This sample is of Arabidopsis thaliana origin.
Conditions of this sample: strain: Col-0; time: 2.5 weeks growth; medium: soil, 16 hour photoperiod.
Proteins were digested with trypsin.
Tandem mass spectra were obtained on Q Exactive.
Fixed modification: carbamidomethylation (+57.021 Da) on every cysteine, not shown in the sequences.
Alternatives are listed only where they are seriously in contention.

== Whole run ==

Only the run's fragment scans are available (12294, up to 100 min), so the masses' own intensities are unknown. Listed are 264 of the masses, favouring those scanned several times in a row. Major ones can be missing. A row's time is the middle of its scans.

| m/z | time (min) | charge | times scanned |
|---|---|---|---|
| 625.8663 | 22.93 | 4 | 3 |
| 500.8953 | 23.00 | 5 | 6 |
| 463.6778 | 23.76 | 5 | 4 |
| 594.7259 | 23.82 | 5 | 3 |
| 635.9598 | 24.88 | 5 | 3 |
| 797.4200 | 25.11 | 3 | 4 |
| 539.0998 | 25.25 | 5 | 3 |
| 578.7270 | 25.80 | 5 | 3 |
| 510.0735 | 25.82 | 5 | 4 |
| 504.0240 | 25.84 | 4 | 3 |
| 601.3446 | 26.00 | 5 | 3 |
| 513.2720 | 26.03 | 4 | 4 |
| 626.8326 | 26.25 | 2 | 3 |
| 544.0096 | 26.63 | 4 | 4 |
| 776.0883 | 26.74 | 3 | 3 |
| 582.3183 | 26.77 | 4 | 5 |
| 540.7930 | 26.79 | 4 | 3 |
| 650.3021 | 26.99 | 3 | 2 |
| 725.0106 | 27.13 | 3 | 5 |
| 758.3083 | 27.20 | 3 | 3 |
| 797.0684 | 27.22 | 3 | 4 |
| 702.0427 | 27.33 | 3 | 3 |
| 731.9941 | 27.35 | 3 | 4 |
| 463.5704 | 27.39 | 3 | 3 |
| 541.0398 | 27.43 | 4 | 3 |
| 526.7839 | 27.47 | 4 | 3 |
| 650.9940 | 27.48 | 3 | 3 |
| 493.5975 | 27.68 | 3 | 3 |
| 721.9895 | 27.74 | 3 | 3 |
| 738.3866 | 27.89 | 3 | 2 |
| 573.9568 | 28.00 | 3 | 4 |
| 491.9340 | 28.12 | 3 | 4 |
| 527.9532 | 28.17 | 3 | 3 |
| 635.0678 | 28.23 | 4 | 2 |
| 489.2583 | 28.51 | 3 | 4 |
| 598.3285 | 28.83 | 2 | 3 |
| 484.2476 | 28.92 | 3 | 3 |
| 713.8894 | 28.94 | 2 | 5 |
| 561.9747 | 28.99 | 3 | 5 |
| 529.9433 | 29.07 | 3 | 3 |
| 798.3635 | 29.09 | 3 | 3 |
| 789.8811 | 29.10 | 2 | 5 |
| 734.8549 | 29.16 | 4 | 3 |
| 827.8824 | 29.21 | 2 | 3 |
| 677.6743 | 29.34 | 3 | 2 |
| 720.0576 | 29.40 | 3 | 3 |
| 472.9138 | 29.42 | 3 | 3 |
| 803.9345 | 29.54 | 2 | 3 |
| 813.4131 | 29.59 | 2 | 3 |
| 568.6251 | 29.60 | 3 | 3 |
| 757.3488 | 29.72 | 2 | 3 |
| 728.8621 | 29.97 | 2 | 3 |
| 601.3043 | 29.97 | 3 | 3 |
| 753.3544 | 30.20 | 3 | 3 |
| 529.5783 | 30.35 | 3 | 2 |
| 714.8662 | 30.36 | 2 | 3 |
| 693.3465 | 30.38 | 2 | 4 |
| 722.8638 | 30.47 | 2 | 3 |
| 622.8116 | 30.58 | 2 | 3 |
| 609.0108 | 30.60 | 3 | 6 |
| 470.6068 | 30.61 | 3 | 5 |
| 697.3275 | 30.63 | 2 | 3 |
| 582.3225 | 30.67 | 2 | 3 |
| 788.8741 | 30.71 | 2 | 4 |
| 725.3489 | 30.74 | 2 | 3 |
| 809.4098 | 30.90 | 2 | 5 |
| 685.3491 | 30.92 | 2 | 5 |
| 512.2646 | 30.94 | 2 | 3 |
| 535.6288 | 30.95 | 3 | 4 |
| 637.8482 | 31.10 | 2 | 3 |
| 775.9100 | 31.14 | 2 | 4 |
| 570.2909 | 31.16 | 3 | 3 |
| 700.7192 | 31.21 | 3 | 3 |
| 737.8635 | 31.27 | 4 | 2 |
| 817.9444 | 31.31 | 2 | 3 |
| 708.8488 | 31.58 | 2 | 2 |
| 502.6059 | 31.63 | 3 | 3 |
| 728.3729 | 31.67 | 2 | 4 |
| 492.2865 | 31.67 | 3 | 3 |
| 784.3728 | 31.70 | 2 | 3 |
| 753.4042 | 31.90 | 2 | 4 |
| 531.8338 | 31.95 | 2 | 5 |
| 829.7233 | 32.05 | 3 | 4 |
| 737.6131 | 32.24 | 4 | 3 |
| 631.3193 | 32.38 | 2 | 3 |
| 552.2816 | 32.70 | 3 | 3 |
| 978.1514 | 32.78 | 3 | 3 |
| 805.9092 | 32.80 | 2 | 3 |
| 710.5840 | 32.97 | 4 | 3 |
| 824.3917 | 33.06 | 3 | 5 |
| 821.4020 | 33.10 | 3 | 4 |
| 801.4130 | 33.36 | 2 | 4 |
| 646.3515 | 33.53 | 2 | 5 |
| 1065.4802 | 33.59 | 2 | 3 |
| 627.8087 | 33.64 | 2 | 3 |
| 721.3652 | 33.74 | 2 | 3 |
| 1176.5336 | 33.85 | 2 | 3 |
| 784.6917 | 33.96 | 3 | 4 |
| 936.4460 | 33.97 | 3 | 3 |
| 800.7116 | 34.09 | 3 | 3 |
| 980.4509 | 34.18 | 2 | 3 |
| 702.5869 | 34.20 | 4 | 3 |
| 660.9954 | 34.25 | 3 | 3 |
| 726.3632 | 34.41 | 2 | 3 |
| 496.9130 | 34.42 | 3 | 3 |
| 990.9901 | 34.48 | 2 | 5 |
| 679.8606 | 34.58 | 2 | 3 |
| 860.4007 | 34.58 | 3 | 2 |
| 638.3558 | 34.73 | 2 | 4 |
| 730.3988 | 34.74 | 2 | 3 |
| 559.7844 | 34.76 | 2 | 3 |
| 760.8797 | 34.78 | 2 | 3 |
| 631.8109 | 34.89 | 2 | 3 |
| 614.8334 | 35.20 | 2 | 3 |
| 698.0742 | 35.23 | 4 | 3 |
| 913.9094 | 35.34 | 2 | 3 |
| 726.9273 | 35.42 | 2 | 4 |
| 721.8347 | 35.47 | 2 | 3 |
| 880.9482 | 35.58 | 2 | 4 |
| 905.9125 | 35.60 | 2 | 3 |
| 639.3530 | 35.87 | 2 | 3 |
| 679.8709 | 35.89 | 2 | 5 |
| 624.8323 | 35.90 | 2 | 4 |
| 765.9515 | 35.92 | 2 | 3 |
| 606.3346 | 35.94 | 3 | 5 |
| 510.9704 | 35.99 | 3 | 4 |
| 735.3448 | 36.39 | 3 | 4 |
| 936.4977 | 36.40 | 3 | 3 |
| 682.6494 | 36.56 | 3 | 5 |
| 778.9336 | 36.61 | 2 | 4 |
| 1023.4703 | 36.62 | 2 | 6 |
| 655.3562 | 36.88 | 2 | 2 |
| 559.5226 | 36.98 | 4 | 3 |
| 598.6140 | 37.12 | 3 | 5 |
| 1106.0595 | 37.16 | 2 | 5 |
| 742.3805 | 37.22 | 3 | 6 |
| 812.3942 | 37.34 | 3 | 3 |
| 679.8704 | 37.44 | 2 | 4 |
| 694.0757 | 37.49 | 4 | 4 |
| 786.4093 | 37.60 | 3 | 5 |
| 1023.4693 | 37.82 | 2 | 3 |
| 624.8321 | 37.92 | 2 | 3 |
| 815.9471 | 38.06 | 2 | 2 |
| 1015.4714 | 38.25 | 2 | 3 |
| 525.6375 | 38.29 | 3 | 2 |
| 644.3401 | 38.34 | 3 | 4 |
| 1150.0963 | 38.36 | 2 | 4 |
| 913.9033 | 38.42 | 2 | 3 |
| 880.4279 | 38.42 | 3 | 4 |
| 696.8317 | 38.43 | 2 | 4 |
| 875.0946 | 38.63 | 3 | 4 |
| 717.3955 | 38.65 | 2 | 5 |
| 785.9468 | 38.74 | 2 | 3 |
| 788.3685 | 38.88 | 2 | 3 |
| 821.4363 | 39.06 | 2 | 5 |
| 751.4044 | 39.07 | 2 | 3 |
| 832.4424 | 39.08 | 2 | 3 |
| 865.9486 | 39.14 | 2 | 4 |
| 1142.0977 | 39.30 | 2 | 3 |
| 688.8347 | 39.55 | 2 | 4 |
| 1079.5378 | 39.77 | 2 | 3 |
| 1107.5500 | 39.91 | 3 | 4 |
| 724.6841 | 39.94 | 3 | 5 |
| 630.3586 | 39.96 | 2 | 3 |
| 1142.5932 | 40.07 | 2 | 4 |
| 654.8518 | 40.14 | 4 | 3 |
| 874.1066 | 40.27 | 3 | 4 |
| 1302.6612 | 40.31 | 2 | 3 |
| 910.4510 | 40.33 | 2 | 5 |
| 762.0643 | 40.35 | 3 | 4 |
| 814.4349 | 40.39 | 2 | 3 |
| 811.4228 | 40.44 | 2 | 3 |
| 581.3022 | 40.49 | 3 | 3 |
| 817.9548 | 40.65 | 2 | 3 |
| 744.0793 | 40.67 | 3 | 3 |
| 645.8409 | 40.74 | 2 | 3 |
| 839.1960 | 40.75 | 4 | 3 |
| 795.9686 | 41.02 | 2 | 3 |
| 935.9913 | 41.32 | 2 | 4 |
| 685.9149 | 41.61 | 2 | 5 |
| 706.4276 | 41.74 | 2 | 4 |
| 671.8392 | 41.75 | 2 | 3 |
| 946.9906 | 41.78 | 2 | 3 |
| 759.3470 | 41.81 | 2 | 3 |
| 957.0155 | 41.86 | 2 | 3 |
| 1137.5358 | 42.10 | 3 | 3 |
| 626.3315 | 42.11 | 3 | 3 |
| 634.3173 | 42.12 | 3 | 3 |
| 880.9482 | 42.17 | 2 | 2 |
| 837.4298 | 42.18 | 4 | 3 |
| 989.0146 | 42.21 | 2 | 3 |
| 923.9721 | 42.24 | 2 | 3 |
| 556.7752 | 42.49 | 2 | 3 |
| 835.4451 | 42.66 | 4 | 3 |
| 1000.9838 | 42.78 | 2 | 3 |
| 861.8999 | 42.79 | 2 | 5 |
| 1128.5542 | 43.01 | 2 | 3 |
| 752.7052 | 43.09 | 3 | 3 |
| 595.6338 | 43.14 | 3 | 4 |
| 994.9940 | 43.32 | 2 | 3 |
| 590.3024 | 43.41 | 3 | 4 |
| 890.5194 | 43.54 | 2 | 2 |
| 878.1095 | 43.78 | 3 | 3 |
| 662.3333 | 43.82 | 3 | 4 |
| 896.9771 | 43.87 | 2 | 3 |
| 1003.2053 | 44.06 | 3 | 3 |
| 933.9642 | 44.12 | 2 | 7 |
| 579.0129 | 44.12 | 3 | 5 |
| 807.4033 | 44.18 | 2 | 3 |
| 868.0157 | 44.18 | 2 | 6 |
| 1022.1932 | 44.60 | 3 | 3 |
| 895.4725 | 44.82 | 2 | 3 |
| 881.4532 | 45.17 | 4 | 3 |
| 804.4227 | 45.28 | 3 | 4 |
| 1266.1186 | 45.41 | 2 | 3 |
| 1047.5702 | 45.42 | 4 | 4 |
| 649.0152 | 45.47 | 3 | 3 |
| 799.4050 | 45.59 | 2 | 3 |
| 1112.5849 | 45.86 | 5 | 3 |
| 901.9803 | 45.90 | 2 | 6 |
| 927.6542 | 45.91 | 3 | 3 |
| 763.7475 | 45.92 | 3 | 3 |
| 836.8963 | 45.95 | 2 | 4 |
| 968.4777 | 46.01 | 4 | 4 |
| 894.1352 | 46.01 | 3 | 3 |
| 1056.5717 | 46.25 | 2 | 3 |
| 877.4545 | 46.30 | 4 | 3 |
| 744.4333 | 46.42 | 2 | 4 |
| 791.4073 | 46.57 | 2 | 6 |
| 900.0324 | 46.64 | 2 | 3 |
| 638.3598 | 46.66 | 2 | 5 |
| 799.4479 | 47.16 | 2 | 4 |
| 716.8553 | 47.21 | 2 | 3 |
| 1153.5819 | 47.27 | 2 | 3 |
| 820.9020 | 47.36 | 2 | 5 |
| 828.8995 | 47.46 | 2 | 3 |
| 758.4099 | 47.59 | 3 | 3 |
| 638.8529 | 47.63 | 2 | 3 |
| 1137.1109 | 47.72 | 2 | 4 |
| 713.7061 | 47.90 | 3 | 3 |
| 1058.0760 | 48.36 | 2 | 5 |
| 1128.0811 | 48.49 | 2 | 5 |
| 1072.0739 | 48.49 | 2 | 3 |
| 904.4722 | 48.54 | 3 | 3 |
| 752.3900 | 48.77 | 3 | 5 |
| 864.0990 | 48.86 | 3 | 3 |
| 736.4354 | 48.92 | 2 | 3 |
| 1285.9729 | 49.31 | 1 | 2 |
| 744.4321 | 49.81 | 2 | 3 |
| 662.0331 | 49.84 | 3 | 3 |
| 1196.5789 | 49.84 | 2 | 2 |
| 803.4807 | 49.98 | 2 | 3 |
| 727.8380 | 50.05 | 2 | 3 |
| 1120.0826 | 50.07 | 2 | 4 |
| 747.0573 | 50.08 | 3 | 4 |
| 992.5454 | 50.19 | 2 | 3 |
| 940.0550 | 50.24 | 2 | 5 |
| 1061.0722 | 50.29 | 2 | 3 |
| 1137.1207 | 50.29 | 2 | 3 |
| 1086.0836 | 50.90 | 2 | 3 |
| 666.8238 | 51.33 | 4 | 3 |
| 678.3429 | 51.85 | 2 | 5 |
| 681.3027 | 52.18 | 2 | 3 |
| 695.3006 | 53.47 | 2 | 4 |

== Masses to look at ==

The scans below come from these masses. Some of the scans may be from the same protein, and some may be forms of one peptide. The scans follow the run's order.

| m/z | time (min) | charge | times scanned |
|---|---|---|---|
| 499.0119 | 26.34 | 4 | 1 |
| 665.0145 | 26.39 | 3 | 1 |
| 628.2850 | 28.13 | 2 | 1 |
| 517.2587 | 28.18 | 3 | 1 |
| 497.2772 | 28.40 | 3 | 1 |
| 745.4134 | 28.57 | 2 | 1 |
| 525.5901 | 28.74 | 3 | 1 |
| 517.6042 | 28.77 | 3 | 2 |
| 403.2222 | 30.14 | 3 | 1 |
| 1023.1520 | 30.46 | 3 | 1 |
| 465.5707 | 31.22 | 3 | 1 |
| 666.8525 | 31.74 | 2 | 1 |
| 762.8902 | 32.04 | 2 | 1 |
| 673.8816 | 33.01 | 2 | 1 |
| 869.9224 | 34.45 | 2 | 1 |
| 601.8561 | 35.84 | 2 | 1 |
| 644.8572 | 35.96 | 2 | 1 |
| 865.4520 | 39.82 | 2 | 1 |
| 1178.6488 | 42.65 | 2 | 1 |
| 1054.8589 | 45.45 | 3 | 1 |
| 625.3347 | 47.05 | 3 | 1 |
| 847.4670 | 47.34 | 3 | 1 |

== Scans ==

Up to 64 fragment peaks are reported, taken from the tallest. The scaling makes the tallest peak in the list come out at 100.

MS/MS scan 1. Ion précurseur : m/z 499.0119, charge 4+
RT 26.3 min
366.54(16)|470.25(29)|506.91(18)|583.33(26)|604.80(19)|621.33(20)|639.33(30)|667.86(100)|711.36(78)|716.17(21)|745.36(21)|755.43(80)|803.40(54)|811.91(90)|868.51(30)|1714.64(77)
Rank 1: ITGVSNSGGSQHLATLTGHR, strong, 90%
Ion assignments: y4 = 470.25, y5 = 583.33, y7 = 755.43, y8 = 868.51, y12(2+) = 639.33, y13(2+) = 667.86, y14(2+) = 711.36, y16(2+) = 811.91, y16-NH3(2+) = 803.40

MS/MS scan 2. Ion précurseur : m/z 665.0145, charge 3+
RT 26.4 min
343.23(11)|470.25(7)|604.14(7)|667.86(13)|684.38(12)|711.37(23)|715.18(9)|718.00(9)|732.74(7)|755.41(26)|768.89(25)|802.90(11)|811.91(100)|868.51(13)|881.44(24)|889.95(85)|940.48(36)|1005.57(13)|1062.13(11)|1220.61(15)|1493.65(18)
The same neutral mass as scan 1, at another charge and at about the same time. Recurring here: that scan's y4, y7, y8, y13(2+), y14(2+) and y16(2+).
Rank 1: ITGVSNSGGSQHLATLTGHR, very strong, 99%
Ion assignments: y4 = 470.25, y6 = 684.38, y7 = 755.41, y8 = 868.51, y9 = 1005.57, y13(2+) = 667.86, y14(2+) = 711.37, y16(2+) = 811.91, y18(2+) = 889.95, y19(2+) = 940.48, y16-H2O(2+) = 802.90, y18-NH3(2+) = 881.44, b13-H2O = 1220.61

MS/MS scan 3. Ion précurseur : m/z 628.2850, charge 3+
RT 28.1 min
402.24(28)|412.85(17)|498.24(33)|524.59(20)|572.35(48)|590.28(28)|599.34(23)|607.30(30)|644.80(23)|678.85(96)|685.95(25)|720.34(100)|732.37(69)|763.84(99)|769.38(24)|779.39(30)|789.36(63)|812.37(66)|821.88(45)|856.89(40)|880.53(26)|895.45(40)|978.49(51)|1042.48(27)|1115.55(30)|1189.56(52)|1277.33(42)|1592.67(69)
Rank 1: NQNSPYHM[+15.9949]YCGIVQR, very strong, 99%
Ion assignments: y3 = 402.24, y5 = 572.35, y6 = 732.37, y7 = 895.45, y8 = 1042.48, y9(2+) = 590.28, y11(2+) = 720.34, y12(2+) = 763.84, y8-CH4SO = 978.49

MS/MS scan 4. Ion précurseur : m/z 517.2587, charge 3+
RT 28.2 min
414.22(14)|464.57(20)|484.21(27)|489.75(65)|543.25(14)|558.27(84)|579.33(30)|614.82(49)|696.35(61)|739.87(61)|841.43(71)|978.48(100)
Rank 1: ASYLHHFDEFKR, very strong, 99%
Ion assignments: y4 = 579.33, y6 = 841.43, y7 = 978.48, y7(2+) = 489.75, y8(2+) = 558.27, y9(2+) = 614.82, y10(2+) = 696.35, y10(3+) = 464.57, y11(2+) = 739.87

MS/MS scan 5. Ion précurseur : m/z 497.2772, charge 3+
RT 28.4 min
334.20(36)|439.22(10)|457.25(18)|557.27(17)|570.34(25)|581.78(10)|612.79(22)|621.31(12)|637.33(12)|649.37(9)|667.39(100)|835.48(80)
Rank 1: LQSQPTPAPGQLPR, strong, 90%
Ion assignments: y5 = 570.34, y6 = 667.39, y6(2+) = 334.20, y8 = 835.48, b4 = 457.25, b6-H2O = 637.33

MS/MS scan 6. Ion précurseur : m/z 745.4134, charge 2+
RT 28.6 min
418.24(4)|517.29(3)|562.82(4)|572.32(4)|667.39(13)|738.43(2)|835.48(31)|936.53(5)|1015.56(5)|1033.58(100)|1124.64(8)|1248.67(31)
Rank 1: LQSQPTPAPGQLPR, strong, 90%
Ion assignments: y6 = 667.39, y7 = 738.43, y8 = 835.48, y8(2+) = 418.24, y9 = 936.53, y10 = 1033.58, y10(2+) = 517.29, y12 = 1248.67, y10-H2O = 1015.56, y11-H2O(2+) = 572.32

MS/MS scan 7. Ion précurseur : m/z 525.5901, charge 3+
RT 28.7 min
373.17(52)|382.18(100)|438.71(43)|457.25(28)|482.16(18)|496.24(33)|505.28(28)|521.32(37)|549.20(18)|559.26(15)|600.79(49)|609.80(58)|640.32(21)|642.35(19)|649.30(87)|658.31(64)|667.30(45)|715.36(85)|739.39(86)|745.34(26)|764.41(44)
Rank 1: GALDGGLDIPHSDKR with an aluminium ion in place of three protons (+23.958 Da) (unlocalised), weak, 40%
Ion assignments: y6(2+) = 382.18, y7(2+) = 438.71, y8(2+) = 496.24, y11(2+) = 609.80, y12(2+) = 667.30, y6-H2O = 745.34, y6-H2O(2+) = 373.17, y11-H2O(2+) = 600.79, y12-H2O(2+) = 658.31

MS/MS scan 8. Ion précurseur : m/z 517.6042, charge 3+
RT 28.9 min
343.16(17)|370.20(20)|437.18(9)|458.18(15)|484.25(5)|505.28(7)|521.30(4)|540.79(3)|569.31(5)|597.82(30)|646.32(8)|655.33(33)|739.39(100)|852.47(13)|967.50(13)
Rank 1: GALDGGLDIPHSDKR, very strong, 99%
Ion assignments: y4 = 505.28, y6 = 739.39, y6(2+) = 370.20, y7 = 852.47, y8 = 967.50, y8(2+) = 484.25, y10(2+) = 569.31, y11(2+) = 597.82, y12(2+) = 655.33, y12-H2O(2+) = 646.32, PHSD internal = 437.18

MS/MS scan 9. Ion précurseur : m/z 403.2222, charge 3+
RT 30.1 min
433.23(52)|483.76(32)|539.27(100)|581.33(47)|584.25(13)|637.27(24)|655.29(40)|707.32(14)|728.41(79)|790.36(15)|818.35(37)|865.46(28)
Rank 1: LQTHFSAYIK, strong, 90%
Ion assignments: y5 = 581.33, y6 = 728.41, y7 = 865.46, y7(2+) = 433.23, y8(2+) = 483.76, y9-NH3(2+) = 539.27

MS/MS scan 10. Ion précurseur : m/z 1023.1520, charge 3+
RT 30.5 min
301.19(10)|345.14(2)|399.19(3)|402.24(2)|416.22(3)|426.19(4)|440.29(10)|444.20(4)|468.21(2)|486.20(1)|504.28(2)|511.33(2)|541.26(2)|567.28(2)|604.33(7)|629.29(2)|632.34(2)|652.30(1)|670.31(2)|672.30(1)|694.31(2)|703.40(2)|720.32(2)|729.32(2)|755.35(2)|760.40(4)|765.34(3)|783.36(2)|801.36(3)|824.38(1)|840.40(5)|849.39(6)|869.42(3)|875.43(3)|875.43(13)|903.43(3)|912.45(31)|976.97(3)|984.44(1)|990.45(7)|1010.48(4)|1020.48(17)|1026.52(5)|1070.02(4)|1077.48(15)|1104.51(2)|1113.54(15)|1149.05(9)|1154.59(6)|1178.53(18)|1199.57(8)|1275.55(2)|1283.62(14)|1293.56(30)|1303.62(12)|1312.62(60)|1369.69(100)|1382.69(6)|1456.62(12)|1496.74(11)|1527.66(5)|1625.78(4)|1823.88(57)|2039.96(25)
Rank 1: VAGSEPETASVSEPTENVEQDAHVTTTPGK, very strong, 99%
Ion assignments: y3 = 301.19, y4 = 402.24, y6 = 604.33, y7 = 703.40, y10 = 1026.52, y11 = 1154.59, y12 = 1283.62, y13 = 1382.69, y14 = 1496.74, y15 = 1625.78, y17 = 1823.88, y17(2+) = 912.45, y18(2+) = 976.97, y19 = 2039.96, y19(2+) = 1020.48, y20(2+) = 1070.02, y21(2+) = 1113.54, y22(2+) = 1149.05, y23(2+) = 1199.57, y25(2+) = 1312.62, b6 = 541.26, b7 = 670.31, y17-H2O(2+) = 903.43, y25-H2O(2+) = 1303.62, b7-H2O = 652.30, b9-H2O = 824.38, b11-H2O = 1010.48, TEN internal = 345.14, PETA internal = 399.19

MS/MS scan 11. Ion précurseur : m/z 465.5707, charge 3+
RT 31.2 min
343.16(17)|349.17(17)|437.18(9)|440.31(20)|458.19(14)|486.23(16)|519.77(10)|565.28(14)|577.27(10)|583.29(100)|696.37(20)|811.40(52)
Compared with scan 8, the neutral mass is about 156.10 Da lighter. Shifted by that mass, divided by the ion's charge: that scan's y4 to 349.17 (y3 here), y6 to 583.29 (y5 here), y7 to 696.37 (y6 here), y8 to 811.40 (y7 here), y11(2+) to 519.77 (y10(2+) here).
Rank 1: GALDGGLDIPHSDK, very strong, 99%
Ion assignments: y3 = 349.17, y4 = 486.23, y5 = 583.29, y6 = 696.37, y7 = 811.40, y10(2+) = 519.77, y11(2+) = 577.27, y5-H2O = 565.28

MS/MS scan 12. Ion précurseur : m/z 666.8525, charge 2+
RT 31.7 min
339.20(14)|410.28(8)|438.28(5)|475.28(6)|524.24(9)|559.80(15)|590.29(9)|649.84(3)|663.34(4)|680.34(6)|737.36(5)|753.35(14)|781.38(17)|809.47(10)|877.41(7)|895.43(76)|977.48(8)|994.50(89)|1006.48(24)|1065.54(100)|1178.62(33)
Rank 1: GPLAVNTRPSSSF, very strong, 99%
Ion assignments: y5 = 524.24, y6 = 680.34, y7 = 781.38, y8 = 895.43, y9 = 994.50, y10 = 1065.54, y11 = 1178.62, b4 = 339.20, b8 = 809.47, y8-H2O = 877.41, y9-NH3 = 977.48

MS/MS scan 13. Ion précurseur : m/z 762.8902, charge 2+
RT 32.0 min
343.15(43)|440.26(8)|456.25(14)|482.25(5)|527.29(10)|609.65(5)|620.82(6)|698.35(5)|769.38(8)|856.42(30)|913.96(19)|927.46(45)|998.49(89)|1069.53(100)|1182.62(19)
Rank 1: DLNLAAASAEEVGHK, very strong, 99%
Ion assignments: y4 = 440.26, y6 = 698.35, y7 = 769.38, y8 = 856.42, y9 = 927.46, y10 = 998.49, y11 = 1069.53, y12 = 1182.62, b4 = 456.25, b5 = 527.29

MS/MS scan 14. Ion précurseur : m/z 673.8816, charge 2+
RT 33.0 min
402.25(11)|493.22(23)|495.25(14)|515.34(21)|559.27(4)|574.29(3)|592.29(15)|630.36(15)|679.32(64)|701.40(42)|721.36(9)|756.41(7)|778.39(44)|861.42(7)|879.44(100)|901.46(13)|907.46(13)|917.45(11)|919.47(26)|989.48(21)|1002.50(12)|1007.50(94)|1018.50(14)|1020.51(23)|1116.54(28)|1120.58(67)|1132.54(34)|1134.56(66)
Rank 1: ILIQTVSVSGCR[+14.0157], strong, 85%
Ion assignments: y4 = 493.22, y5 = 592.29, y6 = 679.32, y7 = 778.39, y8 = 879.44, y9 = 1007.50, y10 = 1120.58, y8-H2O = 861.42, y9-H2O(2+) = 495.25

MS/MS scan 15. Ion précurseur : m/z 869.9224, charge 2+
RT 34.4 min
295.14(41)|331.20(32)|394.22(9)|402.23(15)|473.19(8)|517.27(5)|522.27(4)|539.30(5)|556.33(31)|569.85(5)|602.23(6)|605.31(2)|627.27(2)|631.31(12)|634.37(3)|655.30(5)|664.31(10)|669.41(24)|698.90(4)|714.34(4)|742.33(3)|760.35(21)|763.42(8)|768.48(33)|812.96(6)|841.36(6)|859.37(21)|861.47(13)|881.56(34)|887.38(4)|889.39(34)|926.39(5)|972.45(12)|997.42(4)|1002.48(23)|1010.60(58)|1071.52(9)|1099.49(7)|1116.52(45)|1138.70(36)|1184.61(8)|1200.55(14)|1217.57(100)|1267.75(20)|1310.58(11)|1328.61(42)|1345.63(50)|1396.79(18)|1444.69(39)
Rank 1: FFVQTNLEENDAPSK, very strong, 99%
Ion assignments: y3 = 331.20, y4 = 402.23, y5 = 517.27, y6 = 631.31, y7 = 760.35, y8 = 889.39, y9 = 1002.48, y10 = 1116.52, y11 = 1217.57, y12 = 1345.63, y13 = 1444.69, b2 = 295.14, b3 = 394.22, b4 = 522.27, y7-H2O = 742.33, y10-NH3 = 1099.49, y11-NH3 = 1200.55, y12-NH3 = 1328.61, y12-H2O(2+) = 664.31, y13-NH3(2+) = 714.34, b5-H2O = 605.31
Likely also present: DVEEEKEIVLPNGIR, charge 2, m/z 870.47; its peaks: b4 = 473.19, y5 = 556.33, b5 = 602.23, y6 = 669.41, y7 = 768.48, b7 = 859.37, y8 = 881.56, b8 = 972.45, y9 = 1010.60, b9 = 1071.52, y10 = 1138.70, b10 = 1184.61, y11 = 1267.75, y12 = 1396.79

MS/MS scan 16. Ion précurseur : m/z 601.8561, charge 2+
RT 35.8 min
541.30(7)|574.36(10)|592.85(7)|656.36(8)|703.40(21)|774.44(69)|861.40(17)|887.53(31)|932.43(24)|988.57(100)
Rank 1: TLTLAEQLVSK, very strong, 99%
Ion assignments: y5 = 574.36, y6 = 703.40, y7 = 774.44, y8 = 887.53, y9 = 988.57

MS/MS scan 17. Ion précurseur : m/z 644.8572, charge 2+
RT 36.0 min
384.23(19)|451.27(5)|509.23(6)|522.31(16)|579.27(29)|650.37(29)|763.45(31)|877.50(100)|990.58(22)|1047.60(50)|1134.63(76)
Rank 1: GPSGINLQAIYR, very strong, 99%
Ion assignments: y3 = 451.27, y4 = 522.31, y5 = 650.37, y6 = 763.45, y7 = 877.50, y8 = 990.58, y9 = 1047.60, y10 = 1134.63

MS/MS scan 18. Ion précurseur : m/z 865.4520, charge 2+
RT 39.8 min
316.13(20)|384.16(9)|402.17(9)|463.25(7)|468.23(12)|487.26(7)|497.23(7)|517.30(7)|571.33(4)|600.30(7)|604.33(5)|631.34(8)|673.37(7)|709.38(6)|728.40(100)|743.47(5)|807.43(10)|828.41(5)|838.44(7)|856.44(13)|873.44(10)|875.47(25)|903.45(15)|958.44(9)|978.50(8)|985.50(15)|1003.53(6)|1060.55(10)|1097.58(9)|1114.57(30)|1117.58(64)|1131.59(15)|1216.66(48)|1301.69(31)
Rank 1: EWIGIQQFPPATQSK, very strong, 99%
Ion assignments: y4 = 463.25, y6 = 631.34, y7 = 728.40, y8 = 875.47, y9 = 1003.53, y10 = 1131.59, y12 = 1301.69, b2 = 316.13, y9-H2O = 985.50, y10-NH3 = 1114.57, b4-H2O = 468.23, b6-H2O = 709.38, prec-H2O(2+) = 856.44
Likely also present: SAGADIVGSDDLIEQIK, charge 2, m/z 865.95; its peaks: b5 = 402.17, y4 = 517.30, y6 = 743.47, y10 = 1117.58, y11 = 1216.66

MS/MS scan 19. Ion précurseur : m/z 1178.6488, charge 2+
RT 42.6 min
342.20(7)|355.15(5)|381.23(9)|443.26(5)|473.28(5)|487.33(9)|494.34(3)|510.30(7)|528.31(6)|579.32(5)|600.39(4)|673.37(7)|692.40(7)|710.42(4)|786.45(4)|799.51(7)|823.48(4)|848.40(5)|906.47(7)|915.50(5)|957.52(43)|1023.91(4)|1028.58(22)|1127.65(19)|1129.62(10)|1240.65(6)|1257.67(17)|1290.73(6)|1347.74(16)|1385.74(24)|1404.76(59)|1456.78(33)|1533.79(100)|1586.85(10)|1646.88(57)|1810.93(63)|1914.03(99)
Rank 1: IIDTPGLIEGGYVNDQAINIIK, strong, 90%
Ion assignments: y4 = 487.33, y7 = 799.51, y9 = 1028.58, y10 = 1127.65, y12 = 1347.74, y13 = 1404.76, y14 = 1533.79, y15 = 1646.88, y18 = 1914.03, y18(2+) = 957.52, b3 = 342.20, b7 = 710.42, b8 = 823.48, b6-H2O = 579.32, b7-H2O = 692.40

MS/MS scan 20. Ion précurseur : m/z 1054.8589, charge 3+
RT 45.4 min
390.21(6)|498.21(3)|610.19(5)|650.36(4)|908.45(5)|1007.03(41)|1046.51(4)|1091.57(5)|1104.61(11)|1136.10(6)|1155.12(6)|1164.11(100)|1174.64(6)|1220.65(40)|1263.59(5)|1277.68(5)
Rank 1: ADEM[+15.9949]M[+15.9949]LIGSGIPIRPVIQWDEEFIGEGK, weak, 60%
Ion assignments: y4 = 390.21, y6 = 650.36, y8 = 908.45, y17(2+) = 1007.03, y21(2+) = 1164.11, y22(2+) = 1220.65, b5 = 610.19, y21-H2O(2+) = 1155.12

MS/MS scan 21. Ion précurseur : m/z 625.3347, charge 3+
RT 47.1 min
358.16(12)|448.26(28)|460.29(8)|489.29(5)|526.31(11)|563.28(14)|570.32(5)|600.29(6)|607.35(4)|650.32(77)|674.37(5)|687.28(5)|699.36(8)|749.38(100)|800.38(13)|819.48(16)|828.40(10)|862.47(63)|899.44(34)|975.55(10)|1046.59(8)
Rank 1: VLDELEEALLVSDFGPK, very strong, 99%
Ion assignments: y4 = 448.26, y5 = 563.28, y6 = 650.32, y7 = 749.38, y8 = 862.47, y9 = 975.55, y10 = 1046.59, b5 = 570.32, b6 = 699.36, b7 = 828.40, b8 = 899.44, LDE internal = 358.16

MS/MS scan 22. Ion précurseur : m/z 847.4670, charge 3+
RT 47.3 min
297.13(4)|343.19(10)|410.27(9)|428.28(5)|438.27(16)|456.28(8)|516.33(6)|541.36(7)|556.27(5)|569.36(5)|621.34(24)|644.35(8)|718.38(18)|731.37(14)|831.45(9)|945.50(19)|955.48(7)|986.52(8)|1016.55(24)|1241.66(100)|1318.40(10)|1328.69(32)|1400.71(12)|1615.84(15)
Rank 1: AGITILPLFSQASPQANLSDDLIR, strong, 90%
Ion assignments: y4 = 516.33, y6 = 718.38, y7 = 831.45, y8 = 945.50, y9 = 1016.55, y11 = 1241.66, y11(2+) = 621.34, y12 = 1328.69, y18(2+) = 986.52, b5 = 456.28, b6 = 569.36, b5-H2O = 438.27, PLFSQA internal = 644.35

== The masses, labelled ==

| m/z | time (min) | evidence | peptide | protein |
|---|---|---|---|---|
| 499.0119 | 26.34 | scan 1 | ITGVSNSGGSQHLATLTGHR | SEC13A |
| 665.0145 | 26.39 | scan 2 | ITGVSNSGGSQHLATLTGHR | SEC13A |
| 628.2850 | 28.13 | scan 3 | NQNSPYHM[+15.9949]YCGIVQR | ndhS |
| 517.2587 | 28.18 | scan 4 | ASYLHHFDEFKR | VDAC2 |
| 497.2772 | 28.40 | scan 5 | LQSQPTPAPGQLPR | BOU |
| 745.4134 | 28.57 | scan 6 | LQSQPTPAPGQLPR | BOU |
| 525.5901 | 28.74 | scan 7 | GALDGGLDIPHSDKR and an aluminium ion in place of three protons (+23.958 Da), position not fixed by the fragments (only a guess) | RPL5A (or a close relative), if the peptide is right |
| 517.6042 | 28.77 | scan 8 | GALDGGLDIPHSDKR | RPL5A (or a close relative) |
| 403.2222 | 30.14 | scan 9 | LQTHFSAYIK | RPL5A (or a close relative) |
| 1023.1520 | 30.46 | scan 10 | VAGSEPETASVSEPTENVEQDAHVTTTPGK | MSBP1 |
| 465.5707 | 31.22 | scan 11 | GALDGGLDIPHSDK | RPL5A (or a close relative) |
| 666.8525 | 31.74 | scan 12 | GPLAVNTRPSSSF | ALY3 |
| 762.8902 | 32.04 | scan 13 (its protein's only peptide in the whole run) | DLNLAAASAEEVGHK | At4g20930 (rests on one peptide) |
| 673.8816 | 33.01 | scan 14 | ILIQTVSVSGCR[+14.0157] | DAAT |
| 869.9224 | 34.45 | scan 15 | FFVQTNLEENDAPSK | CGR2 |
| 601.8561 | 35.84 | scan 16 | TLTLAEQLVSK | DAAT |
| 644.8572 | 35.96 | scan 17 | GPSGINLQAIYR | At2g41040 |
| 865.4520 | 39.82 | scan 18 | EWIGIQQFPPATQSK | TOC34 |
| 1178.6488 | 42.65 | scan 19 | IIDTPGLIEGGYVNDQAINIIK | TOC34 |
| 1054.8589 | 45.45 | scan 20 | ADEM[+15.9949]M[+15.9949]LIGSGIPIRPVIQWDEEFIGEGK (uncertain) | DAAT, if the peptide is right |
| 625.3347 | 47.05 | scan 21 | VLDELEEALLVSDFGPK | CPFTSY |
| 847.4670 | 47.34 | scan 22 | AGITILPLFSQASPQANLSDDLIR | At3g15020 |

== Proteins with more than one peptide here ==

- Scans 8, 9 and 11: 3 peptides of Large ribosomal subunit protein uL18z (RPL5A, Q8LBI1). These scans cover residues 164-178 and 218-227 of its 301 residues. Each could also come from a close relative. Scan 7 may belong here too.
- Scans 14 and 16: 2 peptides of D-amino-acid transaminase, chloroplastic (DAAT, Q8L493). These scans cover residues 150-161 and 288-298 of its 373 residues. Scan 20 may belong here too.
- Scans 18 and 19: 2 peptides of Translocase of chloroplast 34, chloroplastic (TOC34, Q38906). These scans cover residues 9-23 and 90-111 of its 313 residues.